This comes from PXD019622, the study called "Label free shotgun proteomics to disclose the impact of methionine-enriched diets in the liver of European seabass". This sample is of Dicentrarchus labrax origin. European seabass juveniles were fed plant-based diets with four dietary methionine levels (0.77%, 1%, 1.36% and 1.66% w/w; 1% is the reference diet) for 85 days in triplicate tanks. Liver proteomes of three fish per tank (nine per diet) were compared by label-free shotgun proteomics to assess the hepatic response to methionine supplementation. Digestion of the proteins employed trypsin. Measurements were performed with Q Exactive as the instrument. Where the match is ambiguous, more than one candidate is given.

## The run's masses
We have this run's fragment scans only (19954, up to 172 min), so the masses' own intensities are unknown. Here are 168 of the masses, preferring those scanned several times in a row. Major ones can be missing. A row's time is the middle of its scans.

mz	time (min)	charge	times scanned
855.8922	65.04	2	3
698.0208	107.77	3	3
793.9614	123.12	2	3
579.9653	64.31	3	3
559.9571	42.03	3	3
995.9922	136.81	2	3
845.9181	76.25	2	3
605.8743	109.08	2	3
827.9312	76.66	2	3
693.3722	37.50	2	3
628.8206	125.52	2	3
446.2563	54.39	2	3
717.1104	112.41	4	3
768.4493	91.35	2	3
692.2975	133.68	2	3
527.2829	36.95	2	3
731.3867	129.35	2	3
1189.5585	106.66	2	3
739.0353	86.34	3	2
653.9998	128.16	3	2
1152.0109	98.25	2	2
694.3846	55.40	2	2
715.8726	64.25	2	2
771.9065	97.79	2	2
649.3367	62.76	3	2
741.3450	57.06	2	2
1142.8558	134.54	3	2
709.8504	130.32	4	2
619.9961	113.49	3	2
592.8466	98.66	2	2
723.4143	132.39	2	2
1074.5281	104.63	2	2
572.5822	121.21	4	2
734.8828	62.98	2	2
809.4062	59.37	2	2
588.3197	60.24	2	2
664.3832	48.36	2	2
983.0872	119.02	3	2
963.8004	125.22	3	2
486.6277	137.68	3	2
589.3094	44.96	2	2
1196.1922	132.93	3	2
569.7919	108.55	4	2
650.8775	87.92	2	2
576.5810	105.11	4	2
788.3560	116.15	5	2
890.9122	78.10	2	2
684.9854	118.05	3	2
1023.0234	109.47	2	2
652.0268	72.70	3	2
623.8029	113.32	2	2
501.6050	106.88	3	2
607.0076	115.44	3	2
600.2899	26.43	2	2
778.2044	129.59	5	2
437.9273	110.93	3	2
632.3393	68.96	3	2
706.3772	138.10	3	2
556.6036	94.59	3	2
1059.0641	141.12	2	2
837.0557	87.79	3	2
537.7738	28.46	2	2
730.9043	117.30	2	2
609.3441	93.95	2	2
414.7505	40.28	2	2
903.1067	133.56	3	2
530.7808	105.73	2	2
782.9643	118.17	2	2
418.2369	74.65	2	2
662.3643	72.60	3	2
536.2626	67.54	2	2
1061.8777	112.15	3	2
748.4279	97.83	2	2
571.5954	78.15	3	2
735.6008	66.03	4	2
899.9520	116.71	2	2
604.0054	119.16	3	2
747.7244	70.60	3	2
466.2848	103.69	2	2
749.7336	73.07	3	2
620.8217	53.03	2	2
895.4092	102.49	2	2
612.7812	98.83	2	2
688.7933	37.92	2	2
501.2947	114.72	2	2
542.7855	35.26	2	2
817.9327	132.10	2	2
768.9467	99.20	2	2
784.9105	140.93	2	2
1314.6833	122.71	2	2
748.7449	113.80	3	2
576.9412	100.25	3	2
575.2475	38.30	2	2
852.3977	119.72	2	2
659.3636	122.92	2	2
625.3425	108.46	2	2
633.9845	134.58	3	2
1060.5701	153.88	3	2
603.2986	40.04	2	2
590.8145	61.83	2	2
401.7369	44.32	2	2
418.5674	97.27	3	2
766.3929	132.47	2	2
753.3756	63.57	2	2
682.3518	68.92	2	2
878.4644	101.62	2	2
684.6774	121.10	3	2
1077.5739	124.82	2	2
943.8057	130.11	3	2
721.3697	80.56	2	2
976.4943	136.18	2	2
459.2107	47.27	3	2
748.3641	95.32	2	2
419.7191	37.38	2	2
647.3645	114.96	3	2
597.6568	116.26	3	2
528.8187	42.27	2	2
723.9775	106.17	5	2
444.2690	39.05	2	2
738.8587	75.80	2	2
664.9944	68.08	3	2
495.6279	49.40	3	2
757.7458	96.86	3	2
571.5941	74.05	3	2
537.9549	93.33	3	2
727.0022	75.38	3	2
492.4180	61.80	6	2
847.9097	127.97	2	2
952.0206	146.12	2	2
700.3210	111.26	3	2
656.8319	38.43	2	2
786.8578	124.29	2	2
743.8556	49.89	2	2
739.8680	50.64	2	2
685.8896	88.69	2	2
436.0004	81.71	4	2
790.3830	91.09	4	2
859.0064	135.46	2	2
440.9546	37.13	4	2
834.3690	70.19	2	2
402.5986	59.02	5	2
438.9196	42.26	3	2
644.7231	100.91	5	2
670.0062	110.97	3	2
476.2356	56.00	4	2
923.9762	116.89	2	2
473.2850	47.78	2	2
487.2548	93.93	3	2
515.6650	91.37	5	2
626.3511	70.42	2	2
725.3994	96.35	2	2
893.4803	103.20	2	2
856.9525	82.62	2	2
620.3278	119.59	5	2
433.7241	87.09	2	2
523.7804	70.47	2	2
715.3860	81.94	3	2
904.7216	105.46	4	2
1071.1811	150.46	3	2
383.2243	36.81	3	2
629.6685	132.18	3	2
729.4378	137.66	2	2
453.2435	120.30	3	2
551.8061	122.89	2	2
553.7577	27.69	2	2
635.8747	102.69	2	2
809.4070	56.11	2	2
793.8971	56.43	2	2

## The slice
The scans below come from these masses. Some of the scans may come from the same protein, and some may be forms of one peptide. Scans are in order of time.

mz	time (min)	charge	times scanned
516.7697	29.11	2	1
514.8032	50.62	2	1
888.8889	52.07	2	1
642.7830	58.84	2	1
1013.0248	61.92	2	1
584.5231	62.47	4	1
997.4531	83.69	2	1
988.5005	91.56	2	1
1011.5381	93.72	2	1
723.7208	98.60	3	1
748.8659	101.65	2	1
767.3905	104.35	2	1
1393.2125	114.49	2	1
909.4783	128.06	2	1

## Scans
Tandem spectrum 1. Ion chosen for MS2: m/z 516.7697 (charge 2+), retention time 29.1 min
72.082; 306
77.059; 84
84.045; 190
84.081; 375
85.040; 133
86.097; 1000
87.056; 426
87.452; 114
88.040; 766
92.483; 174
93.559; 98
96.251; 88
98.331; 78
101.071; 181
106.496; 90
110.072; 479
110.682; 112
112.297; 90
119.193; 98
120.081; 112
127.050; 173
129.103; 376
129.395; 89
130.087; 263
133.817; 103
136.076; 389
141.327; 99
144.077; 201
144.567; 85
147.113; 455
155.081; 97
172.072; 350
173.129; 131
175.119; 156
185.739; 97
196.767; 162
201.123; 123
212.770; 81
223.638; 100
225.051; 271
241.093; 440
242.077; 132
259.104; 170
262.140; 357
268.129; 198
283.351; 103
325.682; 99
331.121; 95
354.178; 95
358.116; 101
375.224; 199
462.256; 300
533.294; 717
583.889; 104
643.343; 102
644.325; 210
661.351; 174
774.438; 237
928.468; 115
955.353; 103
Peak identities: 147.11 is y1 +K | 262.14 is y2 +D | 375.22 is y3 +L | 462.26 is y4 +S | 533.29 is y5 +A | 661.35 is y6 +Q | 774.44 is y7 +L | 172.07 is b2 +NG | 259.10 is b3 +S | 129.10 is y1-H2O | 130.09 is y1-NH3 | 643.34 is y6-H2O | 644.33 is y6-NH3 | 241.09 is b3-H2O | 242.08 is b3-NH3 | 354.18 is b4-H2O | 87.06 is a1 | 144.08 is a2 | 173.13 is int. SL-CO | 201.12 is int. SL | 84.05 is imm Q-NH3 | 84.08 is imm K-NH3 | 86.10 is imm L/I | 88.04 is imm D | 101.07 is imm Q
Likeliest peptide: NGSLQASLDK - 0.99

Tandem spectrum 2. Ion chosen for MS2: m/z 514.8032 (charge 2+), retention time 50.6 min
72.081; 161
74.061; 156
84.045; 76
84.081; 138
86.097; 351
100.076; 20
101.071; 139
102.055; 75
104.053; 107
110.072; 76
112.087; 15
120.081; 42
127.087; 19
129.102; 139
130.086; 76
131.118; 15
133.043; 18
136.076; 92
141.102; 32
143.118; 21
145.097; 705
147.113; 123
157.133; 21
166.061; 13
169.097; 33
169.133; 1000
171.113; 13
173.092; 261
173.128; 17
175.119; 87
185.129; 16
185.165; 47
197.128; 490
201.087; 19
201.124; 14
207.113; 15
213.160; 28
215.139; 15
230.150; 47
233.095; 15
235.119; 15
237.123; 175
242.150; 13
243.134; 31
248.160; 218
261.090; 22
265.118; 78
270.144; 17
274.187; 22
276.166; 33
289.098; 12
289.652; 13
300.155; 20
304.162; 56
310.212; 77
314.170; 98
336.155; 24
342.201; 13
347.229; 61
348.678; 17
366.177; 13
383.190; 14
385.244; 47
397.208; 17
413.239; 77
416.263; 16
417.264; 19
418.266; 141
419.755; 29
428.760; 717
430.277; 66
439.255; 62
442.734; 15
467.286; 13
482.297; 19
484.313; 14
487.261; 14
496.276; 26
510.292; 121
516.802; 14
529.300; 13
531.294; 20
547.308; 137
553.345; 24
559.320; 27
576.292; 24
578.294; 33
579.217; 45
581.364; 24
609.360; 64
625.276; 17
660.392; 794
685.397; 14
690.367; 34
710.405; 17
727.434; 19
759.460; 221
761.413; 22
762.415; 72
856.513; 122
Peak identities: 147.11 is y1 +K | 248.16 is y2 +T | 347.23 is y3 +V | 418.27 is y4 +A | 547.31 is y5 +E | 660.39 is y6 +L | 759.46 is y7 +V | 856.51 is y8 +P | 428.76 is y8(2+) | 173.09 is b2 +TA | 270.14 is b3 +P | 482.30 is b5 +VL | 129.10 is y1-H2O | 130.09 is y1-NH3 | 230.15 is y2-H2O | 529.30 is y5-H2O | 419.76 is y8-H2O(2+) | 74.06 is a1 | 145.10 is a2 | 242.15 is a3 | 141.10 is int. AP-CO | 143.12 is int. AV-CO | 169.10 is int. AP | 169.13 is int. PV-CO | 171.11 is int. AV | 173.13 is int. VT-CO | 185.17 is int. VL-CO | 197.13 is int. PV | 201.09 is int. EA | 201.12 is int. VT | 213.16 is int. VL | 215.14 is int. LE-CO | 243.13 is int. LE | 300.16 is int. EAV | 310.21 is int. PVL | 314.17 is int. LEA | 342.20 is int. VLE | 413.24 is int. VLEA | 439.26 is int. PVLE | 510.29 is int. PVLEA | 609.36 is int. PVLEAV | 72.08 is imm V | 84.05 is imm E-H2O | 84.08 is imm K-NH3 | 86.10 is imm L/I | 102.06 is imm E
Likeliest peptide: TAPVLEAVTK - 0.99

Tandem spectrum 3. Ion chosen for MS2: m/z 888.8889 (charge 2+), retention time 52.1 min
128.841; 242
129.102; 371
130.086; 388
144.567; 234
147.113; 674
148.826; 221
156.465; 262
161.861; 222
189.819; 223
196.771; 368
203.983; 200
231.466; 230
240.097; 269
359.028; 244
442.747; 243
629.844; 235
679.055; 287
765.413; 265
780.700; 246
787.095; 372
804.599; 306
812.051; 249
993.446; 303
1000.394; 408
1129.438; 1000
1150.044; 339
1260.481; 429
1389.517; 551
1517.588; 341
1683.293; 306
Peak identities: 147.11 is y1 +K | 993.45 is y8 | 1000.39 is b9 | 1129.44 is b10 +E | 1260.48 is b11 +M | 1389.52 is b12 +E | 1517.59 is b13 +Q | 129.10 is y1-H2O | 130.09 is y1-NH3
Likeliest peptide: [Gln->pyro-Glu]-QSDNREASEEMEQLK - 0.99

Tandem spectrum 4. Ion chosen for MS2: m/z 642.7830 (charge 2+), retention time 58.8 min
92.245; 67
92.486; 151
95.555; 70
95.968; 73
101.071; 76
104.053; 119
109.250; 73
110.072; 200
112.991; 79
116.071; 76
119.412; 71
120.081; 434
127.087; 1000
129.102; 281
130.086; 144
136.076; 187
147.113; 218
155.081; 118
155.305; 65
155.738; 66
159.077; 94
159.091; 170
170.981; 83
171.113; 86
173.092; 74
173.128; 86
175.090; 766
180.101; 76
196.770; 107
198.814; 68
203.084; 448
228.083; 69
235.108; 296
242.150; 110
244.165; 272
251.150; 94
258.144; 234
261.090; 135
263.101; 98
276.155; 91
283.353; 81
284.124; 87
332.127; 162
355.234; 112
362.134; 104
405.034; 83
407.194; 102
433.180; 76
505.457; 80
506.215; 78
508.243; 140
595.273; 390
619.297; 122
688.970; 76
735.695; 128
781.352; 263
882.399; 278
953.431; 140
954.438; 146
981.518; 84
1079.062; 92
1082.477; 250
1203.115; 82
Peak identities: 147.11 is y1 +K | 276.16 is y2 +E | 407.19 is y3 +M | 508.24 is y4 +T | 595.27 is y5 +S | 781.35 is y6 +W | 882.40 is y7 +T | 953.43 is y8 +A | 1082.48 is y9 +E | 203.08 is b2 +AM | 332.13 is b3 +E | 129.10 is y1-H2O | 130.09 is y1-NH3 | 258.14 is y2-H2O | 175.09 is a2 | 362.13 is int. TME | 104.05 is imm M | 159.09 is imm W | 954.44 is y8 isotope
Likeliest peptide: AMEATWSTMEK - 0.99

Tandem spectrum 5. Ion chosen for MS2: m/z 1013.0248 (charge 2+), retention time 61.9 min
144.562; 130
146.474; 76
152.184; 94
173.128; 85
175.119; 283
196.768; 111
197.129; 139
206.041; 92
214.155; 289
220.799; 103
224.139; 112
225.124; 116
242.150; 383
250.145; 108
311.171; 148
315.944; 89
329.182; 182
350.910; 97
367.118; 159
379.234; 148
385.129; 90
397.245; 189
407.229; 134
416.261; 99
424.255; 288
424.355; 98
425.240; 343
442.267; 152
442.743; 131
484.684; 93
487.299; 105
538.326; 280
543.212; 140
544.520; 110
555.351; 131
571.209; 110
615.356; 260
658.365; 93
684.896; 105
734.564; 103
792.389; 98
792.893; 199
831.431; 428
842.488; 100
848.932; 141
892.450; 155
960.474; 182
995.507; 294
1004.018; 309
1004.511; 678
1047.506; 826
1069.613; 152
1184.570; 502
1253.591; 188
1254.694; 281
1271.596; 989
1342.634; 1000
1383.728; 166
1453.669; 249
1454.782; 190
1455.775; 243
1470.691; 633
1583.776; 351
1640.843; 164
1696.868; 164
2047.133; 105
Peak identities: 175.12 is y1 +R | 416.26 is y3 +LQ | 487.30 is y4 +A | 615.36 is y5 +Q | 831.43 is y7 +SE | 960.47 is y8 +E | 1047.51 is y9 +S | 1184.57 is y10 +H | 1271.60 is y11 +S | 1342.63 is y12 +A | 1470.69 is y13 +Q | 1583.78 is y14 +L | 792.39 is y14(2+) | 1696.87 is y15 +L | 848.93 is y15(2+) | 892.45 is y16(2+) +S | 242.15 is b2 +QL | 329.18 is b3 +S | 442.27 is b4 +L | 555.35 is b5 +L | 1253.59 is y11-H2O | 1453.67 is y13-NH3 | 224.14 is b2-H2O | 225.12 is b2-NH3 | 311.17 is b3-H2O | 424.26 is b4-H2O | 425.24 is b4-NH3 | 538.33 is b5-NH3 | 214.16 is a2 | 1004.02 is precursor-H2O(2+) | 1004.51 is precursor-NH3(2+)
Likeliest peptide: QLSLLQASHSESEQALQR - 0.99

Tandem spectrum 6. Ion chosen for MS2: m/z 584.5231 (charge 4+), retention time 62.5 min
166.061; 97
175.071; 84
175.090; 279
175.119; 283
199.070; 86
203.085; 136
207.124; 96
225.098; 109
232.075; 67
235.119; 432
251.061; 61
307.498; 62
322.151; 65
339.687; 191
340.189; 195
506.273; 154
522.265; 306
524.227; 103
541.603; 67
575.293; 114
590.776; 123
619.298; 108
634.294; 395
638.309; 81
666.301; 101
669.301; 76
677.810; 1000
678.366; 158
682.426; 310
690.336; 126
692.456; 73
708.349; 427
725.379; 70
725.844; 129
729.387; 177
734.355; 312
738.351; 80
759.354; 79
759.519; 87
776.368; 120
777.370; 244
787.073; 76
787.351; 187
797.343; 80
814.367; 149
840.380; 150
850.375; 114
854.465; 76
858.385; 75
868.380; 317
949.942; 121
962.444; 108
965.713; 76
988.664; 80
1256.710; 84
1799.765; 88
Peak identities: 175.12 is y1 +R | 522.27 is y4 +PYS | 678.37 is y5 +R | 339.69 is y5(2+) | 590.78 is y9(2+) | 634.29 is y10(2+) +S | 677.81 is y11(2+) +S | 734.36 is y12(2+) +I | 814.37 is y13(2+) +C[Carbamidomethyl] | 949.94 is y16(2+) +SLA | 203.09 is b2 +MA | 524.23 is b5 +PHS | 708.35 is b7 +LA | 868.38 is b8 +C[Carbamidomethyl] | 776.37 is y6-NH3 | 962.44 is y7-NH3 | 669.30 is y11-NH3(2+) | 725.84 is y12-NH3(2+) | 619.30 is b6-H2O | 690.34 is b7-H2O | 850.38 is b8-H2O | 175.09 is a2 | 840.38 is a8 | 175.07 is int. SS | 207.12 is int. PH-CO | 225.10 is int. HS | 232.08 is int. AC[Carbamidomethyl] | 235.12 is int. PH | 322.15 is int. PHS | 506.27 is int. PHSLA | 666.30 is int. PHSLAC[Carbamidomethyl]
Likeliest peptide: MAPHSLAC[Carbamidomethyl]ISSSNWDRPYSR - 0.99

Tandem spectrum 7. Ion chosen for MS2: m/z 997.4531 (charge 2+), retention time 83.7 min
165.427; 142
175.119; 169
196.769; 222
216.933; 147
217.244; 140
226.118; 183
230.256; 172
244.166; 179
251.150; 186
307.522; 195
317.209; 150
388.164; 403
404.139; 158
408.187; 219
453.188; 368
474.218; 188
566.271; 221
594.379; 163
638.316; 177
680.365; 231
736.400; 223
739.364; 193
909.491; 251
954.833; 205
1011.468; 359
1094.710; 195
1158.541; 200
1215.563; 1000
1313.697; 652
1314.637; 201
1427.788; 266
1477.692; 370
Peak identities: 638.32 is y5 | 739.36 is y6 +T | 1011.47 is y9 +SNA | 1158.54 is y10 +F | 1215.56 is y11 +G | 1314.64 is y12 +V | 1477.69 is y13 +Y | 388.16 is b4 | 474.22 is y4-NH3
Likeliest peptide: MAGQEYVGFSNATFQSEK - 0.90

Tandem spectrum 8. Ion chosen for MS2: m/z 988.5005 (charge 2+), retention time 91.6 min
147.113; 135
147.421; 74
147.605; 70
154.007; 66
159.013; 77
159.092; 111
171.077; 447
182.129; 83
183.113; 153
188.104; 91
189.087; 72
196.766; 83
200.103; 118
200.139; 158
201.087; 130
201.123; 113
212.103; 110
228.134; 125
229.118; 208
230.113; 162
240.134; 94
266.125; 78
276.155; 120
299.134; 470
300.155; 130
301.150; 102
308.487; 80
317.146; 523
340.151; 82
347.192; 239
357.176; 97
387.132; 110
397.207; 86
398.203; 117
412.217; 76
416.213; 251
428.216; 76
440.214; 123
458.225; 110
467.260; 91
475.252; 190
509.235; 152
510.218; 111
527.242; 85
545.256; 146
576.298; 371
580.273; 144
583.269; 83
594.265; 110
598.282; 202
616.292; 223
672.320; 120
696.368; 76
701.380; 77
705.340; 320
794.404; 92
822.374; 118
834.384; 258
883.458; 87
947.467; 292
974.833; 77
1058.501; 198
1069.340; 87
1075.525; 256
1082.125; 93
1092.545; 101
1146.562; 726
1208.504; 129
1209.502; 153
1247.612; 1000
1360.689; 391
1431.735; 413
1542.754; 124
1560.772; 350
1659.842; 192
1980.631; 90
Peak identities: 147.11 is y1 +K | 276.16 is y2 +E | 347.19 is y3 +A | 475.25 is y4 +Q | 576.30 is y5 +T | 705.34 is y6 +E | 834.38 is y7 +E | 947.47 is y8 +L | 1075.53 is y9 +Q | 1146.56 is y10 +A | 1247.61 is y11 +T | 1360.69 is y12 +L | 1431.74 is y13 +A | 1560.77 is y14 +E | 1659.84 is y15 +V | 189.09 is b2 +ST | 317.15 is b3 +Q | 416.21 is b4 +V | 545.26 is b5 +E | 616.29 is b6 +A | 458.23 is y4-NH3 | 1058.50 is y9-NH3 | 1542.75 is y14-H2O | 171.08 is b2-H2O | 299.13 is b3-H2O | 398.20 is b4-H2O | 527.24 is b5-H2O | 598.28 is b6-H2O | 883.46 is b9-H2O | 200.10 is int. AQ | 200.14 is int. QV-CO | 201.09 is int. EA | 201.12 is int. VE-CO | 212.10 is int. TQ-H2O | 228.13 is int. QV | 229.12 is int. VE | 230.11 is int. TQ | 300.16 is int. VEA | 301.15 is int. TAQ | 357.18 is int. QVE | 428.22 is int. QVEA
Likeliest peptide: STQVEALTAQLEETQAEK - 0.90

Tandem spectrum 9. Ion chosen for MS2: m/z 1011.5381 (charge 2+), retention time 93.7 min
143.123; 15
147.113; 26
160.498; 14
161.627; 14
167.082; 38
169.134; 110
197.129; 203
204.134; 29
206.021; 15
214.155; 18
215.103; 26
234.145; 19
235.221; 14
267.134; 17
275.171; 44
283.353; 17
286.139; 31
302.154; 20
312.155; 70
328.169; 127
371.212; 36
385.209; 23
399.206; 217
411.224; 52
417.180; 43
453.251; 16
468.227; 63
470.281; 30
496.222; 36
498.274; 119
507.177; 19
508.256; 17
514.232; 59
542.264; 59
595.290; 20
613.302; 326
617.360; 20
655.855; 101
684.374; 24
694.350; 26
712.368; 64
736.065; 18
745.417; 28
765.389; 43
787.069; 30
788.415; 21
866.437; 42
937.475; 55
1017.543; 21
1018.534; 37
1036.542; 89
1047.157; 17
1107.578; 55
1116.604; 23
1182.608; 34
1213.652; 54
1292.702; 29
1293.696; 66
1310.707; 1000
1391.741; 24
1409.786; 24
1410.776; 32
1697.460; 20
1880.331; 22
Peak identities: 147.11 is y1 +K | 204.13 is y2 +G | 275.17 is y3 +A | 617.36 is y7 | 745.42 is y8 +Q | 1017.54 is y11 +GSQ | 1116.60 is y12 +V | 1213.65 is y13 +P | 1310.71 is y14 +P | 655.86 is y14(2+) | 1409.79 is y15 +V | 215.10 is b2 +DV | 312.16 is b3 +P | 411.22 is b4 +V | 542.26 is b5 +M | 613.30 is b6 +A | 712.37 is b7 +V | 1292.70 is y14-H2O | 595.29 is b6-H2O | 684.37 is a7 | 169.13 is int. VP-CO | 197.13 is int. VP | 302.15 is int. VMA | 328.17 is int. PVM | 399.21 is int. PVMA | 498.27 is int. PVMAV
Likeliest peptide: DVPVMAVPPVGSQQATAVAGK - 0.99

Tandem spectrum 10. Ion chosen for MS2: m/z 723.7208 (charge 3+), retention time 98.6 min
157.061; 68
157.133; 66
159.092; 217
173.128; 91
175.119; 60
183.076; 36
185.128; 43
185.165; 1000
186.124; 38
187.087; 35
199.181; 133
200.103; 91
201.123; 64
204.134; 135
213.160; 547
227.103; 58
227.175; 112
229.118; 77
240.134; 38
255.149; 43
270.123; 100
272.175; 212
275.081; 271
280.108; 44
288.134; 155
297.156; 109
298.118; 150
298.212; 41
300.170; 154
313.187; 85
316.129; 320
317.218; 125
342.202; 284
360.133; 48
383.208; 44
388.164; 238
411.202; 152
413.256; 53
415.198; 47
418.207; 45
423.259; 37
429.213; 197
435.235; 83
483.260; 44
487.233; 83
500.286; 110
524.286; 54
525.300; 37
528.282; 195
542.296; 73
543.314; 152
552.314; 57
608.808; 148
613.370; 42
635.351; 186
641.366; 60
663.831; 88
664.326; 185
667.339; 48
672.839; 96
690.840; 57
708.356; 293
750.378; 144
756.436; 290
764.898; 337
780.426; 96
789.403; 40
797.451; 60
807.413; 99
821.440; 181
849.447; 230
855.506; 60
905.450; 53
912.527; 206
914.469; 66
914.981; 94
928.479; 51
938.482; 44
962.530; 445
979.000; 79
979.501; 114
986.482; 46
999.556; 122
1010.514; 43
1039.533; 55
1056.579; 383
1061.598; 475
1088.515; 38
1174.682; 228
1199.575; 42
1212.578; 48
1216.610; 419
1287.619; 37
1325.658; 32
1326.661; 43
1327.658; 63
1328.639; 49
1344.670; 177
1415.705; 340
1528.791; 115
Peak identities: 204.13 is y2 +GK | 317.22 is y3 +L | 543.31 is y5 +PE | 756.44 is y7 +GR | 855.51 is y8 +V | 912.53 is y9 +G | 999.56 is y10 +S | 500.29 is y10(2+) | 1056.58 is y11 +G | 1216.61 is y12 +C[Carbamidomethyl] | 608.81 is y12(2+) | 1344.67 is y13 +Q | 672.84 is y13(2+) | 1415.71 is y14 +A | 708.36 is y14(2+) | 1528.79 is y15 +I | 764.90 is y15(2+) | 821.44 is y16(2+) +I | 979.00 is y18(2+) +EW | 213.16 is b2 +LV | 342.20 is b3 +E | 528.28 is b4 +W | 641.37 is b5 +I | 186.12 is y2-H2O | 525.30 is y5-H2O | 1199.58 is y12-NH3 | 1326.66 is y13-H2O | 663.83 is y13-H2O(2+) | 664.33 is y13-NH3(2+) | 185.17 is a2 | 613.37 is a5 | 157.13 is int. IA-CO | 185.13 is int. IA | 199.18 is int. II-CO | 200.10 is int. AQ | 201.12 is int. VE-CO | 227.10 is int. PE | 227.18 is int. II | 229.12 is int. VE | 272.18 is int. WI-CO | 288.13 is int. EW-CO | 298.12 is int. EW-H2O | 298.21 is int. IIA | 300.17 is int. WI | 313.19 is int. IAQ | 316.13 is int. EW | 360.13 is int. AQC[Carbamidomethyl] | 411.20 is int. EWI-H2O | 413.26 is int. WII | 415.20 is int. VEW | 429.21 is int. EWI | 542.30 is int. EWII | 159.09 is imm W | 979.50 is y18(2+) isotope | 1327.66 is y13-H2O isotope
Likeliest peptide: LVEWIIAQC[Carbamidomethyl]GSGVGRPELGK - 0.99
Probable co-eluting peptide: RPGVYFSPEETELDLTYR [z=3] - 175.12 is y1 | 552.31 is y4 | 667.34 is y5 | 780.43 is y6 | 807.41 is b7 | 1010.51 is y8

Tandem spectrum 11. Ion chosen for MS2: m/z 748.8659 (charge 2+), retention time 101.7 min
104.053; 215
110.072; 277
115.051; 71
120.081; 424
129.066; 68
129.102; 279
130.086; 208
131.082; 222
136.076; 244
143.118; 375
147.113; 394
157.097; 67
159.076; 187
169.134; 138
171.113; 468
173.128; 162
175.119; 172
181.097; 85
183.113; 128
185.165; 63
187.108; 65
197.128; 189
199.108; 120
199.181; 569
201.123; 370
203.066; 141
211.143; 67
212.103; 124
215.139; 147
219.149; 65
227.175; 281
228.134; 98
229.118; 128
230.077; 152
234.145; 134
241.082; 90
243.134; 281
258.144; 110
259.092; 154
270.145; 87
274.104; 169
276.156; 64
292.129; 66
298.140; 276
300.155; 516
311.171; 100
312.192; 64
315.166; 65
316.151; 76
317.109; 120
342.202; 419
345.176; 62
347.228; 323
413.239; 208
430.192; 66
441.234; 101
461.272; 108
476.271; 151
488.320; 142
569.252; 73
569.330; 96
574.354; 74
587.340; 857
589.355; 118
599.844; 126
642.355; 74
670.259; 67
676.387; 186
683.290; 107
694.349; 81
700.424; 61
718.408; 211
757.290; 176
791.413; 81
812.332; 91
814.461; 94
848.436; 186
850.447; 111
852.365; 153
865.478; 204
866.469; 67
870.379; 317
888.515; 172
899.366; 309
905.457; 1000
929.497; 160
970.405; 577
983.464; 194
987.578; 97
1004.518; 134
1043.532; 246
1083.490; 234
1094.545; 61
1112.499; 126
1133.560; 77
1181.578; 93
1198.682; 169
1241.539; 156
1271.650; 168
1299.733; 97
Peak identities: 147.11 is y1 +K | 234.15 is y2 +S | 347.23 is y3 +L | 461.27 is y4 +N | 574.35 is y5 +L | 718.41 is y7 +GS | 865.48 is y8 +F | 1094.55 is y10 +ND | 1181.58 is y11 +S | 203.07 is b2 +DS | 316.15 is b3 +L | 129.10 is y1-H2O | 130.09 is y1-NH3 | 298.14 is b3-H2O | 120.08 is imm F
Likeliest peptide: DSLSNDFGSLNLSK - 0.99

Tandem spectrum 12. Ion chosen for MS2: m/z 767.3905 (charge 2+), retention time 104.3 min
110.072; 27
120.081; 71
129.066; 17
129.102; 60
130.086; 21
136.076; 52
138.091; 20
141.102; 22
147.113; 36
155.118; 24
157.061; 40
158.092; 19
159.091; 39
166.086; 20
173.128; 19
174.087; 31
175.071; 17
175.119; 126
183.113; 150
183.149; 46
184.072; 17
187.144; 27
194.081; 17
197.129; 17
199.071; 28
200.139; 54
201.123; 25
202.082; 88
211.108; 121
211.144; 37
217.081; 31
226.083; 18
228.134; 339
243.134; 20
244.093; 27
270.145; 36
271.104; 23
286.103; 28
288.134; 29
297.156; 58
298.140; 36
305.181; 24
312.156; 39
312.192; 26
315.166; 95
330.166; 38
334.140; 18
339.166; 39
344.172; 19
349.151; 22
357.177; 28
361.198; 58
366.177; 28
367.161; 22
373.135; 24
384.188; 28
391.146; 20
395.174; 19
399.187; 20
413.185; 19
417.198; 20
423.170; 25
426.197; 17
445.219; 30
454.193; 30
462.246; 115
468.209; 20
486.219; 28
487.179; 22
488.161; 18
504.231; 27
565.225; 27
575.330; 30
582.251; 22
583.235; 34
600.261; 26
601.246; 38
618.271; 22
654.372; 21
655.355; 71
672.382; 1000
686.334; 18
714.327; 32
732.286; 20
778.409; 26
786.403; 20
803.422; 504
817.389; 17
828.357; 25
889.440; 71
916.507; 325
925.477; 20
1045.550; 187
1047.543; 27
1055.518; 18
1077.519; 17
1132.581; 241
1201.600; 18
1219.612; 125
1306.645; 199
Peak identities: 175.12 is y1 +R | 361.20 is y2 +W | 462.25 is y3 +T | 575.33 is y4 +I | 672.38 is y5 +P | 803.42 is y6 +M | 916.51 is y7 +L | 1045.55 is y8 +E | 1132.58 is y9 +S | 1219.61 is y10 +S | 1306.65 is y11 +S | 228.13 is b2 +LN | 315.17 is b3 +S | 618.27 is b6 +SSE | 158.09 is y1-NH3 | 344.17 is y2-NH3 | 445.22 is y3-NH3 | 654.37 is y5-H2O | 655.36 is y5-NH3 | 786.40 is y6-NH3 | 1201.60 is y10-H2O | 211.11 is b2-NH3 | 297.16 is b3-H2O | 298.14 is b3-NH3 | 384.19 is b4-H2O | 600.26 is b6-H2O | 601.25 is b6-NH3 | 714.33 is b7-NH3 | 200.14 is a2 | 157.06 is int. SS-H2O | 174.09 is int. NS-CO | 175.07 is int. SS | 183.15 is int. PI-CO | 184.07 is int. NS-H2O | 199.07 is int. SE-H2O | 202.08 is int. NS | 211.14 is int. PI | 217.08 is int. SE | 243.13 is int. EL | 288.13 is int. TW | 312.16 is int. SEL-H2O | 312.19 is int. PIT | 330.17 is int. SEL | 391.15 is int. SSSE | 417.20 is int. SSEL | 159.09 is imm W
Likeliest peptide: LNSSSELMPITWR - 0.99

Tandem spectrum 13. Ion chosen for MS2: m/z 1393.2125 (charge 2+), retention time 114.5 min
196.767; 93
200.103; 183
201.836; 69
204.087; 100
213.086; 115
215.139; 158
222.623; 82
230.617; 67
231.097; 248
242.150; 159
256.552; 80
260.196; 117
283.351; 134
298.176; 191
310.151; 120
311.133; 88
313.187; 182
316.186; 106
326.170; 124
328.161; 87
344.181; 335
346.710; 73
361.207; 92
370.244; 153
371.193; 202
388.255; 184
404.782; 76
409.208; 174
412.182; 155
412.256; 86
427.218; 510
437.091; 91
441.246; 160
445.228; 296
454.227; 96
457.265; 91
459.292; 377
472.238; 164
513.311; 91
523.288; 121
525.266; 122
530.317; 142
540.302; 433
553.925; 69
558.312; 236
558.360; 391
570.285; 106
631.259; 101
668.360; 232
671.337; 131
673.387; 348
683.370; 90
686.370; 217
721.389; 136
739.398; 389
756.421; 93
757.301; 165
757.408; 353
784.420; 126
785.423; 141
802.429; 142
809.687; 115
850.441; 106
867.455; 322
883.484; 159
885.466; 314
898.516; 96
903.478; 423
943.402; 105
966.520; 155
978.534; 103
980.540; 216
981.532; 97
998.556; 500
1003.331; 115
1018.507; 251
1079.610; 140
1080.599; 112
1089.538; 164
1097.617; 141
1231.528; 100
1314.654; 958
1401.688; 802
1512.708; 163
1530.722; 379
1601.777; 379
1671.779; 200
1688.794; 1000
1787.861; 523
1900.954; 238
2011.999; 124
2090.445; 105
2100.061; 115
Peak identities: 260.20 is y2 +LK | 388.26 is y3 +Q | 459.29 is y4 +A | 558.36 is y5 +V | 673.39 is y6 +D | 802.43 is y7 +E | 903.48 is y8 +T | 1018.51 is y9 +D | 1089.54 is y10 +A | 1314.65 is y12 +PQ | 1401.69 is y13 +S | 1530.72 is y14 +E | 1601.78 is y15 +A | 1688.79 is y16 +S | 1787.86 is y17 +V | 1900.95 is y18 +L | 2100.06 is y20 +AQ | 215.14 is b2 +TI | 316.19 is b3 +T | 445.23 is b4 +E | 558.31 is b5 +L | 686.37 is b6 +Q | 757.41 is b7 +A | 885.47 is b8 +Q | 998.56 is b9 +L | 1097.62 is b10 +V | 370.24 is y3-H2O | 784.42 is y7-H2O | 1512.71 is y14-H2O | 1671.78 is y16-NH3 | 298.18 is b3-H2O | 427.22 is b4-H2O | 540.30 is b5-H2O | 668.36 is b6-H2O | 739.40 is b7-H2O | 867.46 is b8-H2O | 980.54 is b9-H2O | 981.53 is b9-NH3 | 1079.61 is b10-H2O | 1080.60 is b10-NH3 | 530.32 is a5 | 200.10 is int. QA | 213.09 is int. TE-H2O | 231.10 is int. TE | 242.15 is int. LQ | 313.19 is int. LQA | 326.17 is int. ITE-H2O | 328.16 is int. QAQ | 344.18 is int. ITE | 371.19 is int. ELQ | 412.18 is int. PQAD | 412.26 is int. AQLV | 441.25 is int. LQAQ | 457.27 is int. ITEL | 472.24 is int. TELQ
Likeliest peptide: TITELQAQLVSAESPQADTEDVAQLK - 0.99

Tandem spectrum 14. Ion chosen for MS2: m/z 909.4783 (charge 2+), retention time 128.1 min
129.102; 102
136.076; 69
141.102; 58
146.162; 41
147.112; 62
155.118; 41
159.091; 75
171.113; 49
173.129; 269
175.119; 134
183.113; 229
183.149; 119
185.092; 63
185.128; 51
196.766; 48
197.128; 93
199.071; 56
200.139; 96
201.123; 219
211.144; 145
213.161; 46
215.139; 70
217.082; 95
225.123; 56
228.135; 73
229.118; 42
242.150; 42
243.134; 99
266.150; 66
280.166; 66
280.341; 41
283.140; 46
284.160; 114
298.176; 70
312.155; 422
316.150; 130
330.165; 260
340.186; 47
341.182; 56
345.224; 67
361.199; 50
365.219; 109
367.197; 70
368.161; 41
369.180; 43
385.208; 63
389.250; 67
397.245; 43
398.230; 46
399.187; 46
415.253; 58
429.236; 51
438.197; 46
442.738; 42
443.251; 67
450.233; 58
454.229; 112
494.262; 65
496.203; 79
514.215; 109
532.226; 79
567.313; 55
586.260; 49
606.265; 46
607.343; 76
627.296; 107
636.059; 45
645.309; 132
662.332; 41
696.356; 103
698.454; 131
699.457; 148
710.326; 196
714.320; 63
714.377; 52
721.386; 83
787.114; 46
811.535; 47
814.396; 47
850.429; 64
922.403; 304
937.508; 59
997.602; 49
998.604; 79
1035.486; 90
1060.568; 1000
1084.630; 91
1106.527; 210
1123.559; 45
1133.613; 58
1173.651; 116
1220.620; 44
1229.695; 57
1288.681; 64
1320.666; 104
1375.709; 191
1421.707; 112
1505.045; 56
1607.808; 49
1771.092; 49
Peak identities: 147.11 is y1 +K | 365.22 is y3 +FA | 494.26 is y4 +E | 607.34 is y5 +L | 721.39 is y6 +N | 850.43 is y7 +E | 1060.57 is y9 +PL | 1173.65 is y10 +I | 1288.68 is y11 +D | 1375.71 is y12 +S | 201.12 is b2 +LS | 330.17 is b3 +E | 443.25 is b4 +I | 645.31 is b6 +SD | 129.10 is y1-H2O | 200.14 is y2-H2O | 183.11 is b2-H2O | 312.16 is b3-H2O | 627.30 is b6-H2O | 173.13 is a2 | 415.25 is a4 | 316.15 is int. ISD | 340.19 is int. PLE | 429.24 is int. ISDI | 454.23 is int. PLEN | 567.31 is int. PLENL | 696.36 is int. PLENLE
Likeliest peptide: LSEISDIPLENLEFAK - 0.99

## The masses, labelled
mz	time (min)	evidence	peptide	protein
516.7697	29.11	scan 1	NGSLQASLDK	Ribosome binding protein 1a (A0A8C4DB07)
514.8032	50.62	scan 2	TAPVLEAVTK	Ribosome binding protein 1a (A0A8C4DB07)
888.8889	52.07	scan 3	[Gln->pyro-Glu]-QSDNREASEEMEQLK	Ribosome binding protein 1a (A0A8C4DB07)
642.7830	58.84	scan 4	AMEATWSTMEK	ubtf
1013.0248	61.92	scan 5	QLSLLQASHSESEQALQR	Ribosome binding protein 1a (A0A8C4DB07)
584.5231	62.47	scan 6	MAPHSLAC[Carbamidomethyl]ISSSNWDRPYSR	gldc
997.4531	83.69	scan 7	MAGQEYVGFSNATFQSEK	gls2b
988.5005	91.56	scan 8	STQVEALTAQLEETQAEK	Ribosome binding protein 1a (A0A8C4DB07)
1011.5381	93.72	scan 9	DVPVMAVPPVGSQQATAVAGK	Ribosome binding protein 1a (A0A8C4DB07)
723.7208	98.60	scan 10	LVEWIIAQC[Carbamidomethyl]GSGVGRPELGK	Transgelin (A0A8C4NZ18)
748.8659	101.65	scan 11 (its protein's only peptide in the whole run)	DSLSNDFGSLNLSK	Regulator of nonsense transcripts 2 (A0A8C4GXI2) (rests on one peptide)
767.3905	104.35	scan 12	LNSSSELMPITWR	gldc
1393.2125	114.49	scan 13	TITELQAQLVSAESPQADTEDVAQLK	Ribosome binding protein 1a (A0A8C4DB07)
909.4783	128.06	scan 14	LSEISDIPLENLEFAK	usp47

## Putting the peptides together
- Scans 1, 2, 3, 5, 8, 9 and 13: 7 peptides of Ribosome binding protein 1a (A0A8C4DB07). These scans cover residues 304-334, 579-596, 612-621, 647-664, 962-976 and 1060-1085 of its 1160 residues.
- Scans 6 and 12: 2 peptides of Glycine cleavage system P protein (gldc, A0A8C4I757). These scans cover residues 573-585 and 958-977 of its 1030 residues.